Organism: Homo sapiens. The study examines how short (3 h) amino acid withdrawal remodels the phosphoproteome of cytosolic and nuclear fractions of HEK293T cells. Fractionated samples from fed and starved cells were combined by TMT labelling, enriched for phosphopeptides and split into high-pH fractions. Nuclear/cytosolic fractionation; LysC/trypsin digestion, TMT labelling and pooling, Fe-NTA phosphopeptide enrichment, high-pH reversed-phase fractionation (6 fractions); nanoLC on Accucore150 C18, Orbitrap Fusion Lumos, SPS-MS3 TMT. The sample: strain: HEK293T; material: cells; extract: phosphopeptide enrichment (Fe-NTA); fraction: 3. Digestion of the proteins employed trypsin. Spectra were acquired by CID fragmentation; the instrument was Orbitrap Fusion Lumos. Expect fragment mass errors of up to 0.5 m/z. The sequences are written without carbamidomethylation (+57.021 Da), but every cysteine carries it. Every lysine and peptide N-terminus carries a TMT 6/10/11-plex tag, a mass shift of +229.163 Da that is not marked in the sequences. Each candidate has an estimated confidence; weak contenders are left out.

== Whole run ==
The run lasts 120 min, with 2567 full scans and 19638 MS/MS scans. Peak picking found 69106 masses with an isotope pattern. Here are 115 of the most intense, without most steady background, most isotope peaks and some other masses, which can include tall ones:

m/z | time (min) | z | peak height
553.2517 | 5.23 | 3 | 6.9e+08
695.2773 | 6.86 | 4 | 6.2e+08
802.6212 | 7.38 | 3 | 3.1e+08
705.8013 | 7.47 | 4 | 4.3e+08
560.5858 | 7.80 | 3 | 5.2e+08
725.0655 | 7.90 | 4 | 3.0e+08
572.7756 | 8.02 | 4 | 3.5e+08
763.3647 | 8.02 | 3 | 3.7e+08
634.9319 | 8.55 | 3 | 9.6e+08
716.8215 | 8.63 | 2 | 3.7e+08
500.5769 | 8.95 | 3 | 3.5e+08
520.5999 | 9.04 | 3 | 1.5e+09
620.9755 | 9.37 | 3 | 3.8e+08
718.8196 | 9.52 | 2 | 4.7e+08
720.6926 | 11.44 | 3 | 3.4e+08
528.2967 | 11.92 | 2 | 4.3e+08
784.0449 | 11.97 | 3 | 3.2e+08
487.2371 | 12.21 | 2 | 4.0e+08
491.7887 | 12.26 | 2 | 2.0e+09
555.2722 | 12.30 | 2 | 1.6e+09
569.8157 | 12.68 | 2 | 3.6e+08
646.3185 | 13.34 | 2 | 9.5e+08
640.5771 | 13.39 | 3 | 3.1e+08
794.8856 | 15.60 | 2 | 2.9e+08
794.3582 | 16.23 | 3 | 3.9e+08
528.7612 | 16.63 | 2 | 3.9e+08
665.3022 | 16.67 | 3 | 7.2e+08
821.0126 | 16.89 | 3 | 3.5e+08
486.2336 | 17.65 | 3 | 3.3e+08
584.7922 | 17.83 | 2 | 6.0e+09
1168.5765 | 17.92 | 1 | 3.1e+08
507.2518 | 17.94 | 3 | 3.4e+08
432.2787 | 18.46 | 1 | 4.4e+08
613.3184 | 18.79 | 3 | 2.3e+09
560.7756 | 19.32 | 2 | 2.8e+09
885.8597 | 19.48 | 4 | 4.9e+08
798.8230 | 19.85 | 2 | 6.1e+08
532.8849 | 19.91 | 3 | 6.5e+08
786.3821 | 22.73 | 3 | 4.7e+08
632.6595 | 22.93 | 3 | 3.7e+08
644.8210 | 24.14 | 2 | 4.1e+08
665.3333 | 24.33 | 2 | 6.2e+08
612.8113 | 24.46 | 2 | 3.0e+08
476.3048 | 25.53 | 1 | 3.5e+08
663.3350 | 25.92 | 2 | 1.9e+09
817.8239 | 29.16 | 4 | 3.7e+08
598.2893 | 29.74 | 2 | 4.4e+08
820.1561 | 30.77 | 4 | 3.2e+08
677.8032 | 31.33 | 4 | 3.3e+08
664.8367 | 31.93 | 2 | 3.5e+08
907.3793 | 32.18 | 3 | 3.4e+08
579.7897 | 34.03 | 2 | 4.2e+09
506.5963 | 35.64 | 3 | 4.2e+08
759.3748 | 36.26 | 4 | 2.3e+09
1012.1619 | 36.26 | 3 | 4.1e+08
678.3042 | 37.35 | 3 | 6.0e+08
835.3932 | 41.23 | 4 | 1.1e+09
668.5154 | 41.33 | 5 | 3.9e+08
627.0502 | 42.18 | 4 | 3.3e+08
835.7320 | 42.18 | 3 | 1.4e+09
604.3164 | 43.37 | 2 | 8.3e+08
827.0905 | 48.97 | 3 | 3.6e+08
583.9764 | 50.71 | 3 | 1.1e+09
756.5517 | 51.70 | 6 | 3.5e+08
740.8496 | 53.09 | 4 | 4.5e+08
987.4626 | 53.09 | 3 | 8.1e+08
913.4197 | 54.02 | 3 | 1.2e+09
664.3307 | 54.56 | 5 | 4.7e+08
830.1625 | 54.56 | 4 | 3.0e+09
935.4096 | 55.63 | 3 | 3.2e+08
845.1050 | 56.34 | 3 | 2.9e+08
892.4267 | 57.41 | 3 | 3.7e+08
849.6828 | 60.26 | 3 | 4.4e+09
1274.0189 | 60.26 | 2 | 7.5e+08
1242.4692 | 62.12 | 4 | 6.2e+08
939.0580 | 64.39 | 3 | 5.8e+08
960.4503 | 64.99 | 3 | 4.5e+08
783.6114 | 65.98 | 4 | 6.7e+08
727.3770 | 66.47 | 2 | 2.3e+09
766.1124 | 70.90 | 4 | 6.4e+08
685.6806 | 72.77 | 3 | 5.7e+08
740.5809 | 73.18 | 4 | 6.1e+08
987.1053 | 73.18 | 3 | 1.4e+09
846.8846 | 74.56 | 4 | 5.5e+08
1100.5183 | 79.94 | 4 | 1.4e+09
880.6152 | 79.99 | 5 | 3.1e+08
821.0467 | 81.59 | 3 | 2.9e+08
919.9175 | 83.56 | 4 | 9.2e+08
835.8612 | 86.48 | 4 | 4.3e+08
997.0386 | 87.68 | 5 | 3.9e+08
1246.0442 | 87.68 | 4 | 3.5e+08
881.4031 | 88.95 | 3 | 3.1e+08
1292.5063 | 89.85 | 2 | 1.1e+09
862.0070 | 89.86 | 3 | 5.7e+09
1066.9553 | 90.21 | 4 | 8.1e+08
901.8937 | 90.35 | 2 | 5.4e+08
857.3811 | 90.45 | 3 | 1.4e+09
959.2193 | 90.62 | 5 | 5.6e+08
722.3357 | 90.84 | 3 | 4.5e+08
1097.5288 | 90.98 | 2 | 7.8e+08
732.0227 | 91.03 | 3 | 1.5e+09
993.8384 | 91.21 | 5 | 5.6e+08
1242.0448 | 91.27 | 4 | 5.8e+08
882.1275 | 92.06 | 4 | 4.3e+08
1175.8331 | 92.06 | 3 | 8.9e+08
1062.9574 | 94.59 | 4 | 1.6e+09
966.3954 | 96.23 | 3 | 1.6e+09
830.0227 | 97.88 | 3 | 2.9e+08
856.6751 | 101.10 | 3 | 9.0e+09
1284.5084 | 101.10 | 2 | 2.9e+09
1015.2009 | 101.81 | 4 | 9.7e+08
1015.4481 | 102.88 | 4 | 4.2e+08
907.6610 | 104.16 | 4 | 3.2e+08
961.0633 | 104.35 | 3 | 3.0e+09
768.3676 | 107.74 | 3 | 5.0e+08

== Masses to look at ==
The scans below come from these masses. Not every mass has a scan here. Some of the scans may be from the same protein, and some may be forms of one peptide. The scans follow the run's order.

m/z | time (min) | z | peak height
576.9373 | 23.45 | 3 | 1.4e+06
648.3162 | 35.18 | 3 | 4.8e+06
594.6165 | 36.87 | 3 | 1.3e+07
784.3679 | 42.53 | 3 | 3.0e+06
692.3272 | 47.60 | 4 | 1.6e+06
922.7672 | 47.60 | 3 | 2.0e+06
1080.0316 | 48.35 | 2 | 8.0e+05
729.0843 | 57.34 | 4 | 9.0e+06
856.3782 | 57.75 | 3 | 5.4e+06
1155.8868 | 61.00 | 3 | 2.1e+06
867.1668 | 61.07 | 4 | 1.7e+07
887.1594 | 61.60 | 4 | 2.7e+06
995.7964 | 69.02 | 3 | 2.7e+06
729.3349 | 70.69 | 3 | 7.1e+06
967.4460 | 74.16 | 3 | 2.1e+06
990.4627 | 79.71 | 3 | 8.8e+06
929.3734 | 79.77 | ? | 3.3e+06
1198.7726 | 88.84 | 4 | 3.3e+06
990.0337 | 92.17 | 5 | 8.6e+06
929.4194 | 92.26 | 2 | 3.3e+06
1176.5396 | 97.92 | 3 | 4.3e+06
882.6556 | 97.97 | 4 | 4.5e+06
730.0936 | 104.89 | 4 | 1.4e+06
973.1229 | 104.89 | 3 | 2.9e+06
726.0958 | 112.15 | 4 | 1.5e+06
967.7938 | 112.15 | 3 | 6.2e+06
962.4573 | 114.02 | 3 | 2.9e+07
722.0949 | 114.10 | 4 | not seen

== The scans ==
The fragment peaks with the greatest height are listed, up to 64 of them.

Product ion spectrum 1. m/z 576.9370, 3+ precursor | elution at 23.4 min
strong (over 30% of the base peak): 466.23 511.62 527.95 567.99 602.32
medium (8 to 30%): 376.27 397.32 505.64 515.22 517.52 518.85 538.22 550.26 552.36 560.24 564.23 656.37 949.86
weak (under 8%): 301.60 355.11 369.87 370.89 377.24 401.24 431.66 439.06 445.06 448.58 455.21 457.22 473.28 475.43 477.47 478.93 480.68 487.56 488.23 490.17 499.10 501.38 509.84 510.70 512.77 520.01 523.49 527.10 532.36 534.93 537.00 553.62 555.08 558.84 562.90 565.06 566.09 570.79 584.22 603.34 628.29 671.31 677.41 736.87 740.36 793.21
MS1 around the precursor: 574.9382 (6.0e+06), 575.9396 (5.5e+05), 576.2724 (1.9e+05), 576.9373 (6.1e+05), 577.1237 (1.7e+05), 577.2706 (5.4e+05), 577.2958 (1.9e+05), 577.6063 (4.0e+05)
Peak identities:
ion	m/z
y1 +K	376.27
y3 +PE	602.32
b4	656.37
b5++ +H	397.32
y4-H3PO4	671.31
b6-H3PO4++	431.66
b7-H3PO4++	515.22
b7++ or b8-H3PO4++	564.23
y1 M+1	377.24
y3 M+1	603.34
Peptide call: SPLEHS[Phospho]S[Phospho]PEK (confidence 95%)
From: Unconventional myosin-IXb (MYO9B, Q13459)

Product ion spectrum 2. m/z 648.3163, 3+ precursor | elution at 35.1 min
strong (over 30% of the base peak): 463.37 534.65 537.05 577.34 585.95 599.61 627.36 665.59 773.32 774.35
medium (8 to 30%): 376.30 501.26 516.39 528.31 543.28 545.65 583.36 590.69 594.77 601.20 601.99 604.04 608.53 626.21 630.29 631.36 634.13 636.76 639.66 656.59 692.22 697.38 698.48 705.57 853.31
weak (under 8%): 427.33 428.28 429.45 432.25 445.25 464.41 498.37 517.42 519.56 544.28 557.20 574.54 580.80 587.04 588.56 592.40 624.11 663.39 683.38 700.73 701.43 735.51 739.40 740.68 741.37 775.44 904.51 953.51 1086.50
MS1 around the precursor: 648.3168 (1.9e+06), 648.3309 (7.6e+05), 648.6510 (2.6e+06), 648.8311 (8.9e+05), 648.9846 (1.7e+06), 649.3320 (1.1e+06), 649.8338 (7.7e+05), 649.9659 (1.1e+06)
Peak identities:
ion	m/z
y1 +K	376.30
y2 +S	463.37
y4 +EA	663.39
y8++	585.95
b5	773.32
b10++	705.57
y3-H2O	516.39
b10-H3PO4++	656.59
b11-H3PO4++	692.22
b12-H3PO4++	735.51
y7-H2O++ or b3-NH3	528.31
y3 or b8-H3PO4++	534.65
y8-H3PO4++ or y7++	537.05
y2 M+1	464.41
b5 M+1	774.35
Peptide call: VESVEPS[Phospho]ENEASK (confidence 95%)
From: Pinin (PNN, Q9H307)

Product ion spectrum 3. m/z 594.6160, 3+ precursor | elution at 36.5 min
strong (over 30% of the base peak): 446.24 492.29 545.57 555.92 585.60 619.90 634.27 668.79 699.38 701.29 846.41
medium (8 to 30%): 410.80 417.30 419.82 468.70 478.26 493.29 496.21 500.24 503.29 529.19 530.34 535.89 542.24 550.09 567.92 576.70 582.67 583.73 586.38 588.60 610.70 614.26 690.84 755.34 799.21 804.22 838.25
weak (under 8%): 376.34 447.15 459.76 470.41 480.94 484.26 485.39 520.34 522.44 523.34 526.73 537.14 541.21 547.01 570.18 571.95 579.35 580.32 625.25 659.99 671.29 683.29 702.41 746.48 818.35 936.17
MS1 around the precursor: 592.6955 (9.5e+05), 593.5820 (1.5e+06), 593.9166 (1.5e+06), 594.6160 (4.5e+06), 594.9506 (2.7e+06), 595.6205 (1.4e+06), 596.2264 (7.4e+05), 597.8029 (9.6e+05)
Peak identities:
ion	m/z
y3 +LER	417.30
y6 +SNT[Phospho]	799.21
y7++ +H	468.70
y8++ +F	542.24
y11++ +GPV	668.79
b2 +TD	446.24
b3 +G	503.29
b5 +PV	699.38
b6 +F	846.41
b7++ +H	492.29
b8++ +S	535.89
b10++ +NT[Phospho]	683.29
b12++ +LE	804.22
y4-H3PO4	500.24
y4-H2O	580.32
y5-H3PO4	614.26
y7-H3PO4++	419.82
y11-H3PO4++	619.90
b10-H3PO4++	634.27
b11-H3PO4++	690.84
b12-H3PO4++	755.34
prec-H2O+++	588.60
b2 M+1	447.15
Peptide call: TDGPVFHSNT[Phospho]LER (confidence 90%); else TDGPVFHS[Phospho]NTLER (confidence 10%)
Localization is not certain.
From: Angiomotin (AMOT, Q4VCS5)

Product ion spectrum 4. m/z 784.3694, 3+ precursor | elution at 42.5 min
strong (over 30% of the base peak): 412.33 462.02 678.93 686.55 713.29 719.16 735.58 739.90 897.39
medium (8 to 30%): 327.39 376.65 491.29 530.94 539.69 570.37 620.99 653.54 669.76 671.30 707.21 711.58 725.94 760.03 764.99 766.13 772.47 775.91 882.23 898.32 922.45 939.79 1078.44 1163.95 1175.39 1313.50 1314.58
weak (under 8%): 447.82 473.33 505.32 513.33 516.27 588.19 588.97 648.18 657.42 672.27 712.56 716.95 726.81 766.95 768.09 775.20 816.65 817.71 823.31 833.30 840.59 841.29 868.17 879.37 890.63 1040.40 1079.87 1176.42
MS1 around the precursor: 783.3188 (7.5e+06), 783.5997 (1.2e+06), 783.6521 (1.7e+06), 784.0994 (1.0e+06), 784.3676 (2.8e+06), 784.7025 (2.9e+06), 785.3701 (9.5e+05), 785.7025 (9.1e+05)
Peak identities:
ion	m/z
y4	513.33
y5 +G	570.37
y6 +T	671.30
y8 +PE	897.39
y9 +T[Phospho]	1078.44
y10 +P	1175.39
y13++ +VSS[Phospho]	764.99
b4	516.27
b5++ +H	327.39
b6++ +V	376.65
b7 +A	823.31
b7++	412.33
b8 +V	922.45
b8++	462.02
b9++ +S	505.32
b12-H3PO4++	678.93
b12-H2O++	719.16
b19-H3PO4++	1040.40
b5 or y6-H2O	653.54
y6 M+1	672.27
y8 M+1	898.32
Peptide call: ASAGHVAVSS[Phospho]PT[Phospho]PETGPLQR (confidence 95%)
From: Condensin-2 complex subunit D3 (NCAPD3, P42695)

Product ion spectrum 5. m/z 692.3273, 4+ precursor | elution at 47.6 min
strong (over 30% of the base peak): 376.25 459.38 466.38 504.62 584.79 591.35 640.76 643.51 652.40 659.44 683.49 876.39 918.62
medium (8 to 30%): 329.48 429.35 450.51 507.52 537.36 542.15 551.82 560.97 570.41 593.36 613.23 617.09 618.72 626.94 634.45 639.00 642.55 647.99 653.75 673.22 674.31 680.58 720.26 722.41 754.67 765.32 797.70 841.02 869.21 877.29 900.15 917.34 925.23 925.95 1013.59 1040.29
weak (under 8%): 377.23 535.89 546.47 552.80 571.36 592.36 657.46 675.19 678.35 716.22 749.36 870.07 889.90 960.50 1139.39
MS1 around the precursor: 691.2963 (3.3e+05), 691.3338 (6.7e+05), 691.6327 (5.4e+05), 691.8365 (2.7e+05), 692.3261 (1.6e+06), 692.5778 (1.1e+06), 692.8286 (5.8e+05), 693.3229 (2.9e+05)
Peak identities:
ion	m/z
y1 +K	376.25
y3 +SQ	591.35
y5 +SA	749.36
y7 +PA	917.34
y7++	459.38
y11++	652.40
y13++ +PE	765.32
b7	1013.59
b8++ +G	535.89
b14++	889.90
b9-H3PO4	1139.39
b11-H3PO4++	683.49
b14-H3PO4++	841.02
b15-H3PO4++	876.39
b17-H3PO4++	960.50
y1 M+1	377.23
y3 M+1	592.36
Peptide call: GPEEEEIGS[Phospho]PEPM[Oxidation]AAPASASQK (confidence 90%)
From: Kinesin-like protein KIF22 (KIF22, Q14807)

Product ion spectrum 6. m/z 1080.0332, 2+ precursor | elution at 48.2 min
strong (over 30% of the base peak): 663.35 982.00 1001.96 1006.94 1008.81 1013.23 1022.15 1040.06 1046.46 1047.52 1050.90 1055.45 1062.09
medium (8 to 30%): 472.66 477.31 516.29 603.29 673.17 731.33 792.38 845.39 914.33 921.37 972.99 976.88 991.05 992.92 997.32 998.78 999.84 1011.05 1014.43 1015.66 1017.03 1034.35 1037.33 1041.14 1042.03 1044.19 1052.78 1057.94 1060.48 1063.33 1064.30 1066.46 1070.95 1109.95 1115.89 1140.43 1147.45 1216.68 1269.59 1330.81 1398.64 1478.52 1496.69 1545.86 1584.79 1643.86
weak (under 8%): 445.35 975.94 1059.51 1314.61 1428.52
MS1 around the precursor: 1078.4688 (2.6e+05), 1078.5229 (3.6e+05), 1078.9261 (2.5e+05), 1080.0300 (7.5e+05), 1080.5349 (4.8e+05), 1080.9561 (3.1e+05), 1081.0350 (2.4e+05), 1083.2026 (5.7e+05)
Peak identities:
ion	m/z
y2 +TK	477.31
y4 +GE	663.35
y5 +E	792.38
y6 +E	921.37
y7 +L	1034.35
y8 +I	1147.45
y9 +S[Phospho]	1314.61
y10 +N	1428.52
y12 +SQ	1643.86
b2 +NT	445.35
b3 +A	516.29
b4 +S	603.29
b5 +Q	731.33
b6 +N	845.39
b11	1496.69
y9-H3PO4	1216.68
y10-H3PO4	1330.81
y12-H3PO4	1545.86
b7-H3PO4	914.33
b9-H3PO4	1140.43
b10-H3PO4	1269.59
b11-H3PO4	1398.64
b11-H2O	1478.52
b13-H3PO4	1584.79
prec-H2O++	1070.95
Peptide call: NTASQNS[Phospho]ILEEGETK (confidence 99%)
From: Disks large-associated protein 5 (DLGAP5, Q15398)

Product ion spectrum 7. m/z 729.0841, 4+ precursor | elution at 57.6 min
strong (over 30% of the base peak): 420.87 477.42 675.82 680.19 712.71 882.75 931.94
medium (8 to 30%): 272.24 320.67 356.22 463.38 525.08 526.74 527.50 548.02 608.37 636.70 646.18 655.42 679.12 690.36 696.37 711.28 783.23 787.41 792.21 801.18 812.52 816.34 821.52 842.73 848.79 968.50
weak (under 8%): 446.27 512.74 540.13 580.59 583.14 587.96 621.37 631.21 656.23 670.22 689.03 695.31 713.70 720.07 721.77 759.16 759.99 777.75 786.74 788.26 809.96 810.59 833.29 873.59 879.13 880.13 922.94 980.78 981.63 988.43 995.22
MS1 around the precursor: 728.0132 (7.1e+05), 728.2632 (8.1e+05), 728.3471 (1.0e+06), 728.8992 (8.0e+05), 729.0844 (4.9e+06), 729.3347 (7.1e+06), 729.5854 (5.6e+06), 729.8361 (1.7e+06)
Peak identities:
ion	m/z
y2 +PR	272.24
y6	792.21
y7 +S	879.13
y10++ +PVV	587.96
b2 +TD	446.27
b4++ +HG	320.67
b5 +A	711.28
b5++	356.22
b6++ +E	420.87
b7++ +I	477.42
b8++ +V	526.74
b9++ +Y	608.37
b10++ +K	787.41
b10+++	525.08
b13++ +S[Phospho]PV	968.50
b13+++	646.18
y12-H3PO4++	801.18
y13-H3PO4++	882.75
y15-H3PO4++	988.43
b11-H3PO4++	821.52
b15-H3PO4+++	675.82
Peptide call: TDHGAEIVYKS[Phospho]PVVSGDT[Phospho]S[Phospho]PR (confidence 50%); else TDHGAEIVYKS[Phospho]PVVS[Phospho]GDTS[Phospho]PR (confidence 40%); else TDHGAEIVYKS[Phospho]PVVS[Phospho]GDT[Phospho]SPR (confidence 5%)
Localization is not certain.
From: Microtubule-associated protein tau (MAPT, P10636)

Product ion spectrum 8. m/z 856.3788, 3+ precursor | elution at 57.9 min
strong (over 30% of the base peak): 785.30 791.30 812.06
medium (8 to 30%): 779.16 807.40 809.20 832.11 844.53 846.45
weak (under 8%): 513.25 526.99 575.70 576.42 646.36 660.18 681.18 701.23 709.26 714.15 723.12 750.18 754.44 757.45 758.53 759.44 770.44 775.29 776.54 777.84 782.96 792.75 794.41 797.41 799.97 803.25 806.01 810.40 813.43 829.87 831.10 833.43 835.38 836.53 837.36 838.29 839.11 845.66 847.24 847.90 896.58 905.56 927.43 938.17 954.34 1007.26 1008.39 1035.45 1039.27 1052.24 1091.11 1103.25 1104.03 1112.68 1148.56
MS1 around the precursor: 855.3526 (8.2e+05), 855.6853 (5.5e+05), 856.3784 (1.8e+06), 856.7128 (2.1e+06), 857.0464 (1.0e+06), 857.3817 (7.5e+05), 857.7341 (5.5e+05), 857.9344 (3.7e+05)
Peak identities:
ion	m/z
y7	775.29
b4	646.36
b5 +I	759.44
b6 +S	846.45
b13-H3PO4++	847.90
Peptide call: DTTVISHS[Phospho]PNT[Phospho]SYDTALEAR (confidence 65%); else DTTVISHS[Phospho]PNTS[Phospho]YDTALEAR (confidence 30%)
Localization is not certain.
From: Angiomotin (AMOT, Q4VCS5)

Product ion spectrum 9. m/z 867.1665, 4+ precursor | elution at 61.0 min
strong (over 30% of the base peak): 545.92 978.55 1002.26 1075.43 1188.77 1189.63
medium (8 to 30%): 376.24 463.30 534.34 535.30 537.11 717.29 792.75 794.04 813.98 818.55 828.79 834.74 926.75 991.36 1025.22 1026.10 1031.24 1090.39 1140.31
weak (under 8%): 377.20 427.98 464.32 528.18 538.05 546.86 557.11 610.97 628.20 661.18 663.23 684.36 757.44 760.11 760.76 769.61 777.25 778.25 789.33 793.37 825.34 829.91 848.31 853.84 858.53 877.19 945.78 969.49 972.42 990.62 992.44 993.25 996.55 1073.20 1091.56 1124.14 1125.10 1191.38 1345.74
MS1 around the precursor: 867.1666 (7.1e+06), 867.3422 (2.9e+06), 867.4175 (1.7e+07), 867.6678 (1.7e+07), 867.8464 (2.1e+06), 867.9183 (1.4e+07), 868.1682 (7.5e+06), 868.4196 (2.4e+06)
Peak identities:
ion	m/z
y1 +K	376.24
y2 +S	463.30
y3 +A	534.34
y8	1090.39
y8++	545.92
b13++	877.19
b15++ +VE	991.36
b18++ +S[Phospho]VE	1188.77
b23+++	978.55
b24+++ +A	1002.26
b17-H3PO4++	1075.43
b18+++ or b19-H3PO4+++	792.75
y1 M+1	377.20
y2 M+1	464.32
y3 M+1	535.30
y8 M+1	1091.56
Peptide call: HVIADQEVMETNRVES[Phospho]VEPSENEASK (confidence 95%); else HVIADQEVMET[Phospho]NRVESVEPSENEASK (confidence 5%)
Localization is not certain.
From: Pinin (PNN, Q9H307)

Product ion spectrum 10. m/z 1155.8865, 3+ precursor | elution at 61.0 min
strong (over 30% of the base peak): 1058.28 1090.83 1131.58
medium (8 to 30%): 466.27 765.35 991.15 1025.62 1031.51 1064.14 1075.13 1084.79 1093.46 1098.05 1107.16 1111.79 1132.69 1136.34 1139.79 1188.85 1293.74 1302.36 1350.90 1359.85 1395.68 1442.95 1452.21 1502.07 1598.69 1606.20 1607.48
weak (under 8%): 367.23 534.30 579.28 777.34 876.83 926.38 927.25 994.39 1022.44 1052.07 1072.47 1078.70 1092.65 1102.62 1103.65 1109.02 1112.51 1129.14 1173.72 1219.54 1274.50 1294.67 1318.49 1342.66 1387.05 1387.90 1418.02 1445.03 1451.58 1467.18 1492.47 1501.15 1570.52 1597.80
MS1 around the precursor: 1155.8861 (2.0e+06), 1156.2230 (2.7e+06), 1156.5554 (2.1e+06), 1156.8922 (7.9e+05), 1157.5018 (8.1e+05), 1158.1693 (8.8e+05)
Same neutral mass as scan 9, in a different charge state and at about the same time. Shared peaks include scan 9's b13++, b15++, b18++, y3 and y8.
Peak identities:
ion	m/z
y3 +ASK	534.30
y5 +NE	777.34
y8 +PSE	1090.83
y9 +E	1219.54
y10 +V	1318.49
y21++	1350.90
b1 +H	367.23
b2 +V	466.27
b3 +I	579.28
b5 +AD	765.35
b7 +QE	1022.44
b13++	876.83
b15++ +VE	991.15
b18++ +S[Phospho]VE	1188.85
b24++	1502.07
y8-H2O	1072.47
y17-H3PO4++	1058.28
y21-H3PO4++	1302.36
y22-H3PO4++	1359.85
y24-H3PO4++	1451.58
b16-H3PO4++	1025.62
b18-H3PO4++	1139.79
b23-H3PO4++	1418.02
Peptide call: HVIADQEVMETNRVES[Phospho]VEPSENEASK (confidence 99%)
From: Pinin (PNN, Q9H307)

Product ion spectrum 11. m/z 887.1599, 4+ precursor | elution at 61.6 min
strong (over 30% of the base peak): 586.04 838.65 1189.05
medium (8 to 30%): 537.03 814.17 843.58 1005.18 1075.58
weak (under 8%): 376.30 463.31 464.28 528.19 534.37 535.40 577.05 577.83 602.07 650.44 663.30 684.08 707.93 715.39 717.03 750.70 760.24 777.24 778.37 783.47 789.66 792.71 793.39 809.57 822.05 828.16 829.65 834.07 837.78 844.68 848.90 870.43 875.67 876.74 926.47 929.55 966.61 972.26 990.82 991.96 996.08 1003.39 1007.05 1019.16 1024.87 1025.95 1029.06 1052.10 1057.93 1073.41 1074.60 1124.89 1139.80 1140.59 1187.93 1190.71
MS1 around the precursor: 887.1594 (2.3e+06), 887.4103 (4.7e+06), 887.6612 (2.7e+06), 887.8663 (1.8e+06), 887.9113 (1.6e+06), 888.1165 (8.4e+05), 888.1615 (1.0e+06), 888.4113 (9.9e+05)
Relative to scan 9, this peptide measures about 79.97 Da heavier. Shared peaks include that scan's b18++, y1, y2 and y3. Moved by the same mass, divided by the ion's charge: that scan's b23+++ to 1005.18, y8++ to 586.04.
Peak identities:
ion	m/z
y1 +K	376.30
y2 +S	463.31
y3 +A	534.37
y4 +E	663.30
y7 +S[Phospho]EN	1073.41
y8++ +P	586.04
b4	650.44
b18++	1189.05
b23+++	1005.18
y8-H3PO4++	537.03
b18-H3PO4++	1139.80
y2 M+1	464.28
y3 M+1	535.40
Peptide call: HVIADQEVMETNRVES[Phospho]VEPS[Phospho]ENEASK (confidence 85%)
From: Pinin (PNN, Q9H307)

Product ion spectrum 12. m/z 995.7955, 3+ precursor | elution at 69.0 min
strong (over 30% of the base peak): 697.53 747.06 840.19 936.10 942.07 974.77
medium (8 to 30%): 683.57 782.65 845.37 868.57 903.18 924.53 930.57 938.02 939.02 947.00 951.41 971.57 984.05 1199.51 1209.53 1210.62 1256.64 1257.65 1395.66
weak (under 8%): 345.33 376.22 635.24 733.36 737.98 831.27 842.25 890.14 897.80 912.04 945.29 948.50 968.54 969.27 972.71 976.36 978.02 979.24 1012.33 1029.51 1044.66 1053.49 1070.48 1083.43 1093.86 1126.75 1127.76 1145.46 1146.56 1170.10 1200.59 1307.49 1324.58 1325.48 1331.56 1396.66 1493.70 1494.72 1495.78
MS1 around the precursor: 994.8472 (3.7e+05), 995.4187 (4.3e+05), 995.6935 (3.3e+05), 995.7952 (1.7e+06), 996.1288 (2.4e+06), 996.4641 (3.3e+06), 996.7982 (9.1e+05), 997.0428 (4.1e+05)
Peak identities:
ion	m/z
y1 +K	376.22
y8	1083.43
y10 +GS[Phospho]	1307.49
y12 +AD	1493.70
b1 +D	345.33
b7	971.57
b8 +V	1070.48
b9 +E	1199.51
b10 +G	1256.64
b11++ +H	697.53
b12++ +V	747.06
b14++ +AD	840.19
b15++ +G	868.57
y10-H3PO4	1209.53
y11-H3PO4	1324.58
y12-H3PO4	1395.66
y13-H3PO4	1494.72
y15-H3PO4++	845.37
b16-H3PO4++	903.18
b19-H3PO4++	1053.49
b13++ or y5	782.65
b7 M+1	972.71
b9 M+1	1200.59
y10-H3PO4 M+1	1210.62
b10 M+1	1257.65
y11-H3PO4 M+1	1325.48
y12-H3PO4 M+1	1396.66
y13-H3PO4 M+1	1495.78
Peptide call: DAPSLEEVEGHVADGS[Phospho]ATEM[Oxidation]GTTK (confidence 75%); else DAPSLEEVEGHVADGSAT[Phospho]EM[Oxidation]GTTK (confidence 20%)
Localization is not certain.
From: Condensin complex subunit 2 (NCAPH, Q15003)

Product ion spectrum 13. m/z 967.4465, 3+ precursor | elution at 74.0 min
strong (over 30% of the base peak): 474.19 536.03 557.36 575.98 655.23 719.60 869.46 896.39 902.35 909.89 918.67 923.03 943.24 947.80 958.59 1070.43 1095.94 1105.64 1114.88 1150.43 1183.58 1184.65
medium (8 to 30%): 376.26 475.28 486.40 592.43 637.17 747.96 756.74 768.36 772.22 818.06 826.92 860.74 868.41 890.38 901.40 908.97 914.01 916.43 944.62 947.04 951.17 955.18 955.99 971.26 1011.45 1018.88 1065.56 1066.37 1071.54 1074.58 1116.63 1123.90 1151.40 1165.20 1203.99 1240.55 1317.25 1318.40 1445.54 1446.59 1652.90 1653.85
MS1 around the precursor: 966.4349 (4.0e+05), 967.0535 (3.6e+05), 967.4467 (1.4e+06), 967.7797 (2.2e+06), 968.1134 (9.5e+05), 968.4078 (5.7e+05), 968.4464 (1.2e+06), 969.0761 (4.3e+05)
Peak identities:
ion	m/z
y4	474.19
y5 +T[Phospho]	655.23
y7 +TL	869.46
y10 +PPS	1150.43
y10++	575.98
b6	772.22
b9++ +AGA	486.40
b10 +V	1070.43
b11 +I	1183.58
b11++	592.43
b12 +G	1240.55
b23++	1123.90
y5-H2O	637.17
b15-H3PO4++	719.60
b16-H3PO4++	747.96
b18-H3PO4++	826.92
b23-H3PO4++	1074.58
b24-H3PO4++	1165.20
y6 or b15++	768.36
y4 M+1	475.28
y10 M+1	1151.40
Peptide call: EIGGGEAGAVIGGS[Phospho]AGASPPSTLT[Phospho]PDSR (confidence 45%); else EIGGGEAGAVIGGSAGAS[Phospho]PPSTLT[Phospho]PDSR (confidence 40%)
Localization is not certain.
From: Induced myeloid leukemia cell differentiation protein Mcl-1 (MCL1, Q07820), if the peptide is right

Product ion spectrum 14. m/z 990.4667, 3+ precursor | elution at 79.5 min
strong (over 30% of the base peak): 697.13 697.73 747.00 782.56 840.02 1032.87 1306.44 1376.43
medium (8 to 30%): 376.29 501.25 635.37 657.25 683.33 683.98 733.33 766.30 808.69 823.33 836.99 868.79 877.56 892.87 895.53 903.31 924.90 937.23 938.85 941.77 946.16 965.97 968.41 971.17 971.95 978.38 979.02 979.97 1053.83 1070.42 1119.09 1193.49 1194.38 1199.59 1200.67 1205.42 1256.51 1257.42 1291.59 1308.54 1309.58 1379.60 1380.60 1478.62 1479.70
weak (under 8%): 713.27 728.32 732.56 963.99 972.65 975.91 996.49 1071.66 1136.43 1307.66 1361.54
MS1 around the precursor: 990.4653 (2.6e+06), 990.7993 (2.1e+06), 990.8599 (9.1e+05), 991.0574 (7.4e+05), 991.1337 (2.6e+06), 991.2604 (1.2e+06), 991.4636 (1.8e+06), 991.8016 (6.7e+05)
Peak identities:
ion	m/z
y1 +K	376.29
y4 +GTT	635.37
y5 +M	766.30
y6 +E	895.53
y7 +T	996.49
y10 +GS[Phospho]A	1291.59
b5	713.27
b8 +EEV	1070.42
b9 +E	1199.59
b10 +G	1256.51
b11++ +H	697.73
b12++ +V	747.00
b13++ +A	782.56
b14++ +D	840.02
b15++ +G	868.79
y10-H3PO4	1193.49
y11-H3PO4	1308.54
y12-H3PO4	1379.60
y13-H3PO4	1478.62
y15-H3PO4++	836.99
b20-H3PO4++	1119.09
y7-H2O or b17-H2O++	978.38
b9 M+1	1200.67
b10 M+1	1257.42
y12-H3PO4 M+1	1380.60
y13-H3PO4 M+1	1479.70
Peptide call: DAPSLEEVEGHVADGS[Phospho]ATEMGTTK (confidence 80%); else DAPSLEEVEGHVADGSAT[Phospho]EMGTTK (confidence 20%)
Localization is not certain.
From: Condensin complex subunit 2 (NCAPH, Q15003)

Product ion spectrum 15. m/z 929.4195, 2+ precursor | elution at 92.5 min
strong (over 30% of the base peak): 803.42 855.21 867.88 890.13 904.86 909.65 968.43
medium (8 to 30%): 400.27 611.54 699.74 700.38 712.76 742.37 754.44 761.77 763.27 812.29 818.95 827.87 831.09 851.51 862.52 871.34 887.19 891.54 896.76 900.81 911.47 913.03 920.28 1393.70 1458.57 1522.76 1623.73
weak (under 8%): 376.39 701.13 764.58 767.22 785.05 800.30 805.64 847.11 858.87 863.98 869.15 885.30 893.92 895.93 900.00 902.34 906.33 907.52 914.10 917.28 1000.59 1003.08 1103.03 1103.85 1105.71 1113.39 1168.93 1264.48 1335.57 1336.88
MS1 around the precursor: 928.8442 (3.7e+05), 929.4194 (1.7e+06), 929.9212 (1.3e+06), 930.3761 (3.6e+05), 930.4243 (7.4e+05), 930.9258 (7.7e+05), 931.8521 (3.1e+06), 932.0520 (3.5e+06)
Peak identities:
ion	m/z
y7	890.13
y12	1458.57
b2 +GI	400.27
b4 +PN	611.54
b5 +M	742.37
b6 +L	855.21
b7 +L	968.43
b9 +S[Phospho]E	1264.48
b10 +E	1393.70
b11 +E	1522.76
b12 +T	1623.73
prec-H2O++	920.28
Peptide call: GIPNMLLS[Phospho]EEETES (confidence 99%)
From: Multifunctional methyltransferase subunit TRM112-like protein (TRMT112, Q9UI30)

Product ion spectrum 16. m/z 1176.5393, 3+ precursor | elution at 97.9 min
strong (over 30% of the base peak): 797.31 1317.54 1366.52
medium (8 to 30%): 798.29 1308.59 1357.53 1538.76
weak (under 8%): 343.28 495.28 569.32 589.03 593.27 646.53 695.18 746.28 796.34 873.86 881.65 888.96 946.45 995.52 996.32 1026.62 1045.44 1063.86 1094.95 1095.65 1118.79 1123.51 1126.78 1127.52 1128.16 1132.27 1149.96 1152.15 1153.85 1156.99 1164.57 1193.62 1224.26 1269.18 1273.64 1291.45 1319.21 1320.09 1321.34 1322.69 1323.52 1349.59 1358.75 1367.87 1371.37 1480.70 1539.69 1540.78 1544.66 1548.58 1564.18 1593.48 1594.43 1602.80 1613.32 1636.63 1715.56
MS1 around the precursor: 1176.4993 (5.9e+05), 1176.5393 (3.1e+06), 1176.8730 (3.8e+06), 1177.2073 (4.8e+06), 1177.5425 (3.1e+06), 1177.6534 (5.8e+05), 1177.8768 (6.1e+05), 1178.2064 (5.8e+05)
Peak identities:
ion	m/z
y12	1322.69
y14 +SE	1538.76
y20++	1127.52
y23++ +RGS[Phospho]	1317.54
y24++ +P	1366.52
y27++ +ELD	1544.66
y28++ +P	1593.48
b1 +L	343.28
b5	797.31
b13++	881.65
b15++ +LD	995.52
y23-H2O++	1308.59
b9-H3PO4++	589.03
b10-H3PO4++	646.53
b15-H3PO4++	946.45
b20-H2O++	1224.26
y24-NH3++ or y24-H2O++	1357.53
b5 M+1	798.29
y12 M+1	1323.52
y14 M+1	1539.69
Peptide call: LPELDPRGS[Phospho]DEENLDSETSASTESLLEER (confidence 99%)
From: Unconventional myosin-IXb (MYO9B, Q13459)

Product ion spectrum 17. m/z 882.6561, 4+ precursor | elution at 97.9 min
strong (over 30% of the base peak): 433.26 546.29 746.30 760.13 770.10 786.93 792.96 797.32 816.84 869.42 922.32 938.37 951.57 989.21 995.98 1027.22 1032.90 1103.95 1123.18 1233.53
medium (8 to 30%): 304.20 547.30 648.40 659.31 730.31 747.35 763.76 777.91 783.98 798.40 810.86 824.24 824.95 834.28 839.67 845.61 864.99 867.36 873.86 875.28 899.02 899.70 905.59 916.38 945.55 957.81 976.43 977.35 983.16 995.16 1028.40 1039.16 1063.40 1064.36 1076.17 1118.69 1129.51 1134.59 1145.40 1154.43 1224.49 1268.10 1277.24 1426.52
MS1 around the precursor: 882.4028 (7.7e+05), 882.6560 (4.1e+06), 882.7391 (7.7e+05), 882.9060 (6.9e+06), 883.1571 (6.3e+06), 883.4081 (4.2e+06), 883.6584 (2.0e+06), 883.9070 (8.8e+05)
Peak identities:
ion	m/z
y2 +ER	304.20
y3 +E	433.26
y4 +L	546.29
y5 +L	659.31
y6 +S	746.30
y7 +E	875.28
y8 +T	976.43
y9 +S	1063.40
y10 +A	1134.59
y14++	770.10
b5	797.32
b11++	760.13
b12++ +E	824.24
b14++ +NL	938.37
b16++ +DS	1039.16
b17++ +E	1103.95
b18++ +T	1154.43
b20++ +SA	1233.53
y4 M+1	547.30
y6 M+1	747.35
b5 M+1	798.40
y9 M+1	1064.36
Peptide call: LPELDPRGS[Phospho]DEENLDSETSASTESLLEER (confidence 70%); else LPELDPRGSDEENLDS[Phospho]ETSASTESLLEER (confidence 15%); else LPELDPRGSDEENLDSETS[Phospho]ASTESLLEER (confidence 10%)
Localization is not certain.
From: Unconventional myosin-IXb (MYO9B, Q13459)

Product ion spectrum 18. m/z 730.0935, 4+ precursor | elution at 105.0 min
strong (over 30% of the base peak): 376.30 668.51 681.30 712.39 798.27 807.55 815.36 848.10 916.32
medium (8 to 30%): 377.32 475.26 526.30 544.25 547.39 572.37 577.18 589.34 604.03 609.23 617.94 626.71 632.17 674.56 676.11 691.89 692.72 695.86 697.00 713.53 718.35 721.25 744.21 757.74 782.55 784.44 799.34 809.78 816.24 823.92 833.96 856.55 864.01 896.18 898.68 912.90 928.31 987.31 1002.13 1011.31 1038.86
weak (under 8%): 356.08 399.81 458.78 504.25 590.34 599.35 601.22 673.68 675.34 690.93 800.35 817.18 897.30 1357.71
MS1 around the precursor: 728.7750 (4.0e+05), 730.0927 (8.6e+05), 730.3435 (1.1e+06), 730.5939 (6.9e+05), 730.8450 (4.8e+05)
Peak identities:
ion	m/z
y1 +K	376.30
y2 +V	475.26
y3 +N	589.34
y4 +E	718.35
y7++ +EM[Oxidation]V	547.39
y8++ +L	604.03
y11++ +M[Oxidation]DV	784.44
y12++ +V	833.96
y13++ +E	898.68
y15++ +PE	1011.31
b3 +QQD	601.22
b5 +S[Phospho]Q	896.18
b12++	856.55
b13++ +L	912.90
b5-H3PO4++	399.81
b11-H3PO4++	757.74
b12-H3PO4++	807.55
b13-H3PO4++	864.01
b14-H3PO4++	928.31
b15-H3PO4++	1002.13
b5-H3PO4 or b11-H2O++	798.27
y1 M+1	377.32
y3 M+1	590.34
b5 M+1	897.30
Peptide call: QQDS[Phospho]QPEEVM[Oxidation]DVLEM[Oxidation]VENVK (confidence 99%)
From: Pinin (PNN, Q9H307)

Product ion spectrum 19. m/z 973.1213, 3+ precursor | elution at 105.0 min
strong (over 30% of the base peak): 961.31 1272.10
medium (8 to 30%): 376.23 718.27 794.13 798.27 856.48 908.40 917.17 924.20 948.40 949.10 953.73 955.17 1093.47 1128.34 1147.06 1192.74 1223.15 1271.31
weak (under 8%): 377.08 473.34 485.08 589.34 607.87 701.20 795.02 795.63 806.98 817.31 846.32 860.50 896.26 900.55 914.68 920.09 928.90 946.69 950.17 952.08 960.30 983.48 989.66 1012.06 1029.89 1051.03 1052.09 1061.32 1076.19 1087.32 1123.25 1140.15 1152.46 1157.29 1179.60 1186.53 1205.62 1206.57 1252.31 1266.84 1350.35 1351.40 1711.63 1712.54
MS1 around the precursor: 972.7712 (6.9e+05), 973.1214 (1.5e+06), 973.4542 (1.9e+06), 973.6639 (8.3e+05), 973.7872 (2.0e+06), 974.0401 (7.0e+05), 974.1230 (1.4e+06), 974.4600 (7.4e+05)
Same neutral mass as scan 18, in a different charge state and at about the same time. Recurring here: scan 18's b5, b12++, y1, y3 and y4.
Peak identities:
ion	m/z
y1 +K	376.23
y3 +NV	589.34
y4 +E	718.27
y5 +V	817.31
y7 +EM[Oxidation]	1093.47
y8 +L	1206.57
b5	896.26
b9	1350.35
b11++ +M[Oxidation]D	806.98
b12 +V	1711.63
b12++	856.48
b15++ +LEM[Oxidation]	1051.03
b5-H3PO4	798.27
b19++ or y19-H2O++	1271.31
y1 M+1	377.08
b12 M+1	1712.54
Peptide call: QQDS[Phospho]QPEEVM[Oxidation]DVLEM[Oxidation]VENVK (confidence 90%)
From: Pinin (PNN, Q9H307)

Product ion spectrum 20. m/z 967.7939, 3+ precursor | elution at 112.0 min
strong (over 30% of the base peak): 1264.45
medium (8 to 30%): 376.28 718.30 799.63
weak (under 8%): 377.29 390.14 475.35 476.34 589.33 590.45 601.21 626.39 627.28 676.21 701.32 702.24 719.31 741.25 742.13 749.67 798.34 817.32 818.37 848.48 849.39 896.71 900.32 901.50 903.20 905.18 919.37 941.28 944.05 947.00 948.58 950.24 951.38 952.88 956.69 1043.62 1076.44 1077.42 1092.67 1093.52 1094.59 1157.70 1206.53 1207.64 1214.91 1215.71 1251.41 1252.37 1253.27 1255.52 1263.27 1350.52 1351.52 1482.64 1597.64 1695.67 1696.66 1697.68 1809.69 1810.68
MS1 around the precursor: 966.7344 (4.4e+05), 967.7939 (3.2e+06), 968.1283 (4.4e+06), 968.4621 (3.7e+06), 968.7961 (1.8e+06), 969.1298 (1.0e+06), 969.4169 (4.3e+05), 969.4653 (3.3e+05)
Compared with scan 19, the neutral mass is about 15.98 Da lighter. Shared peaks include that scan's b9, y1, y3, y4 and y7. Moved by the same mass, divided by the ion's charge: scan 19's b12 to 1695.67, b12++ to 848.48.
Peak identities:
ion	m/z
y1 +K	376.28
y2 +V	475.35
y3 +N	589.33
y4 +E	718.30
y7 +EM[Oxidation]V	1093.52
b9	1350.52
b12 +MDV	1695.67
b12++	848.48
b16++	1092.67
y4-NH3	701.32
y19-NH3++	1264.45
b5-H3PO4	798.34
b12-H3PO4	1597.64
b12-H3PO4++	799.63
b16-H3PO4++	1043.62
y1 M+1	377.29
y2 M+1	476.34
y3 M+1	590.45
y4 M+1	719.31
y7 M+1	1094.59
Peptide call: QQDS[Phospho]QPEEVMDVLEM[Oxidation]VENVK (confidence 95%)
From: Pinin (PNN, Q9H307)

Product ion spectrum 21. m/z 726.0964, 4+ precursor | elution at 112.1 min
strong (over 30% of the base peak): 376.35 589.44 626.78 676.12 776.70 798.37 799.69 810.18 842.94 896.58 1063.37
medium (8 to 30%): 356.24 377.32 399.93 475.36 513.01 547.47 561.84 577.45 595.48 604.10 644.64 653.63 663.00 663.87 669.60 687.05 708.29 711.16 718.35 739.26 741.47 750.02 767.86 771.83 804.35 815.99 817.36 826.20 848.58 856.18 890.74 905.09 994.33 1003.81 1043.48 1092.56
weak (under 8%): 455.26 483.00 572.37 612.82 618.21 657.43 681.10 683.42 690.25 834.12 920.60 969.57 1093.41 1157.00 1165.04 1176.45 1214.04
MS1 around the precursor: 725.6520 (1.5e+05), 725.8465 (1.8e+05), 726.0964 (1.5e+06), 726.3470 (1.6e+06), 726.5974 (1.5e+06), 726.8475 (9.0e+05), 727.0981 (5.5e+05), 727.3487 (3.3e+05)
Same neutral mass as scan 20, in a different charge state and at about the same time. Recurring here: scan 20's b12++, b16++, y1, y2, y3 and y4.
Peak identities:
ion	m/z
y1 +K	376.35
y2 +V	475.36
y3 +N	589.44
y4 +E	718.35
y6++ +M[Oxidation]V	483.00
y7++ +E	547.47
y8++ +L	604.10
y9++ +V	653.63
y10++ +D	711.16
y11++ +M	776.70
y12++ +V	826.20
y13++ +E	890.74
y15++ +PE	1003.81
b10++	741.47
b12++ +DV	848.58
b13++ +L	905.09
b14++ +E	969.57
b16++ +M[Oxidation]V	1092.56
b17++ +E	1157.00
b18++ +N	1214.04
y3-NH3	572.37
b11-H3PO4++	750.02
b12-H3PO4++	799.69
b13-H3PO4++	856.18
b14-H3PO4++	920.60
b18-H3PO4++	1165.04
b5-H3PO4 or b11++	798.37
y1 M+1	377.32
Peptide call: QQDS[Phospho]QPEEVMDVLEM[Oxidation]VENVK (confidence 99%)
From: Pinin (PNN, Q9H307)

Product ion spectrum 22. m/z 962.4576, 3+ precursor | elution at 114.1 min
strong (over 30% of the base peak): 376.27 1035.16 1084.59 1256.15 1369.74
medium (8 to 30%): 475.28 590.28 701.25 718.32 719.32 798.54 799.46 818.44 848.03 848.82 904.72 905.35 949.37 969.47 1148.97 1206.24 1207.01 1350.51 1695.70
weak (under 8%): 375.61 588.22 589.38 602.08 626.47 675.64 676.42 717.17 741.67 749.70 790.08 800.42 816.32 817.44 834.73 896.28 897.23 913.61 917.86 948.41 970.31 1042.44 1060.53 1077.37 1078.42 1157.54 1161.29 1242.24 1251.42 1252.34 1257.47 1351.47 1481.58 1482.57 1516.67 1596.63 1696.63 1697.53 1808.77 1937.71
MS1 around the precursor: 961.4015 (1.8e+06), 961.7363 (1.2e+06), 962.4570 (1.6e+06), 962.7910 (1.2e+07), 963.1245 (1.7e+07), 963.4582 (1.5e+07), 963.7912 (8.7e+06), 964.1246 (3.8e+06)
Relative to scan 21, this peptide measures about 16.01 Da lighter. Recurring here: scan 21's b12++, b13++, b14++, y1, y2, y3 and y4. Shifted by that mass, divided by the ion's charge: scan 21's b16++ to 1084.59, b17++ to 1148.97, b18++ to 1206.24, y12++ to 818.44.
Peak identities:
ion	m/z
y1 +K	376.27
y2 +V	475.28
y3 +N	589.38
y4 +E	718.32
y5 +V	817.44
y6 +M	948.41
y12++	818.44
b5	896.28
b8 +PEE	1251.42
b9 +V	1350.51
b10 +M	1481.58
b11 +D	1596.63
b12 +V	1695.70
b12++	848.82
b13 +L	1808.77
b13++	904.72
b14 +E	1937.71
b14++	969.47
b15++ +M	1035.16
b16++ +V	1084.59
b17++ +E	1148.97
b18++ +N	1206.24
y7-NH3	1060.53
b11-H3PO4++	749.70
b19-H3PO4++	1207.01
b5 M+1	897.23
b9 M+1	1351.47
b10 M+1	1482.57
b12 M+1	1696.63
Peptide call: QQDS[Phospho]QPEEVMDVLEMVENVK (confidence 99%)
From: Pinin (PNN, Q9H307)

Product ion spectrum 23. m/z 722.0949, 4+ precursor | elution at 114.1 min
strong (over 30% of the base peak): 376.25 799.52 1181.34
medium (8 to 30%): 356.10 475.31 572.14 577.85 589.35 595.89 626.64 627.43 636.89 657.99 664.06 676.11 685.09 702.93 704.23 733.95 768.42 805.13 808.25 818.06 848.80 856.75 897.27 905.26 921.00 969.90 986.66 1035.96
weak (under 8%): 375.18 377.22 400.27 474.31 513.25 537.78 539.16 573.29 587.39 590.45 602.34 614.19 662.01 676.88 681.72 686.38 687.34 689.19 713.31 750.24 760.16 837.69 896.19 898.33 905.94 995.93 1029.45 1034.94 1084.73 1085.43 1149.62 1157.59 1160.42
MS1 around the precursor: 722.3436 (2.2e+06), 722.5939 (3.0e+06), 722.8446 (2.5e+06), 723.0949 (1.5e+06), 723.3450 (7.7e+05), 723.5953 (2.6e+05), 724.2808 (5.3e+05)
Same neutral mass as scan 22, in a different charge state and at about the same time. Shared peaks include that scan's b12++, b14++, b15++, y1, y2, y3 and y12++.
Peak identities:
ion	m/z
y1 +K	376.25
y2 +V	475.31
y3 +N	589.35
y8++	595.89
y10++ +DV	702.93
y12++ +VM	818.06
b12++	848.80
b13++ +L	905.26
b14++ +E	969.90
b15++ +M	1034.94
b16-H3PO4++	1035.96
y11++ or b4	768.42
y1 M+1	377.22
Peptide call: QQDS[Phospho]QPEEVMDVLEMVENVK (confidence 99%)
From: Pinin (PNN, Q9H307)

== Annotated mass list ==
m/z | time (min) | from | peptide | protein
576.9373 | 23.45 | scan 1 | SPLEHS[Phospho]S[Phospho]PEK | MYO9B
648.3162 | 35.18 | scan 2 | VESVEPS[Phospho]ENEASK | PNN
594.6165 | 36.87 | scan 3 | TDGPVFHSNT[Phospho]LER (site uncertain) | AMOT
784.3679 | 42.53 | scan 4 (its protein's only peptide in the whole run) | ASAGHVAVSS[Phospho]PT[Phospho]PETGPLQR | NCAPD3 (rests on one peptide)
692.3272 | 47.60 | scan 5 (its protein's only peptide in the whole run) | GPEEEEIGS[Phospho]PEPM[Oxidation]AAPASASQK | KIF22 (rests on one peptide)
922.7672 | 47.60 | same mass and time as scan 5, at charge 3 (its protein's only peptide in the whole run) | GPEEEEIGS[Phospho]PEPM[Oxidation]AAPASASQK | KIF22 (rests on one peptide)
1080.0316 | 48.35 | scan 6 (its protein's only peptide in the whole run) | NTASQNS[Phospho]ILEEGETK | DLGAP5 (rests on one peptide)
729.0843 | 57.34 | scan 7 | TDHGAEIVYKS[Phospho]PVVSGDT[Phospho]S[Phospho]PR (site uncertain) | MAPT
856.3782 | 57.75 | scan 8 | DTTVISHS[Phospho]PNT[Phospho]SYDTALEAR (site uncertain) | AMOT
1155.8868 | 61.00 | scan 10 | HVIADQEVMETNRVES[Phospho]VEPSENEASK | PNN
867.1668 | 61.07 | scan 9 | HVIADQEVMETNRVES[Phospho]VEPSENEASK (site uncertain) | PNN
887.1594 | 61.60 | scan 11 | HVIADQEVMETNRVES[Phospho]VEPS[Phospho]ENEASK | PNN
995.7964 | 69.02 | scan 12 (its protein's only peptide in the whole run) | DAPSLEEVEGHVADGS[Phospho]ATEM[Oxidation]GTTK (site uncertain) | NCAPH (rests on one peptide)
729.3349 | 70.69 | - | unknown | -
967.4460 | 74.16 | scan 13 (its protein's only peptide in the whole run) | EIGGGEAGAVIGGS[Phospho]AGASPPSTLT[Phospho]PDSR (only a guess) | MCL1, if the peptide is right (rests on one peptide)
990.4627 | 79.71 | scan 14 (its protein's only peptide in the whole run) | DAPSLEEVEGHVADGS[Phospho]ATEMGTTK (site uncertain) | NCAPH (rests on one peptide)
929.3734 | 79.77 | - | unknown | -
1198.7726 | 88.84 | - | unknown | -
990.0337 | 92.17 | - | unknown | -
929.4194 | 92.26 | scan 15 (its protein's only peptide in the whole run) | GIPNMLLS[Phospho]EEETES | TRMT112 (rests on one peptide)
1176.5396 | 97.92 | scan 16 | LPELDPRGS[Phospho]DEENLDSETSASTESLLEER | MYO9B
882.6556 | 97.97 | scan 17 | LPELDPRGS[Phospho]DEENLDSETSASTESLLEER (site uncertain) | MYO9B
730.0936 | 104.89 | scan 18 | QQDS[Phospho]QPEEVM[Oxidation]DVLEM[Oxidation]VENVK | PNN
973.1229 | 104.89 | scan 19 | QQDS[Phospho]QPEEVM[Oxidation]DVLEM[Oxidation]VENVK | PNN
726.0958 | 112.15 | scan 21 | QQDS[Phospho]QPEEVMDVLEM[Oxidation]VENVK | PNN
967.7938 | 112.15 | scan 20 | QQDS[Phospho]QPEEVMDVLEM[Oxidation]VENVK | PNN
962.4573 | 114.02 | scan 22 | QQDS[Phospho]QPEEVMDVLEMVENVK | PNN
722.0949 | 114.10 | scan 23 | QQDS[Phospho]QPEEVMDVLEMVENVK | PNN

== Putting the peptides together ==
- Scans 1, 16 and 17: 2 peptides of Unconventional myosin-IXb (MYO9B, Q13459). These scans cover residues 1109-1118 and 1984-2012 of its 2157 residues.
- Scans 2, 9, 10, 11, 18, 19, 20, 21, 22 and 23: 3 peptides of Pinin (PNN, Q9H307). These scans cover residues 378-423 of its 717 residues.
- Scans 3 and 8: 2 peptides of Angiomotin (AMOT, Q4VCS5). These scans cover residues 707-726 and 1052-1064 of its 1084 residues.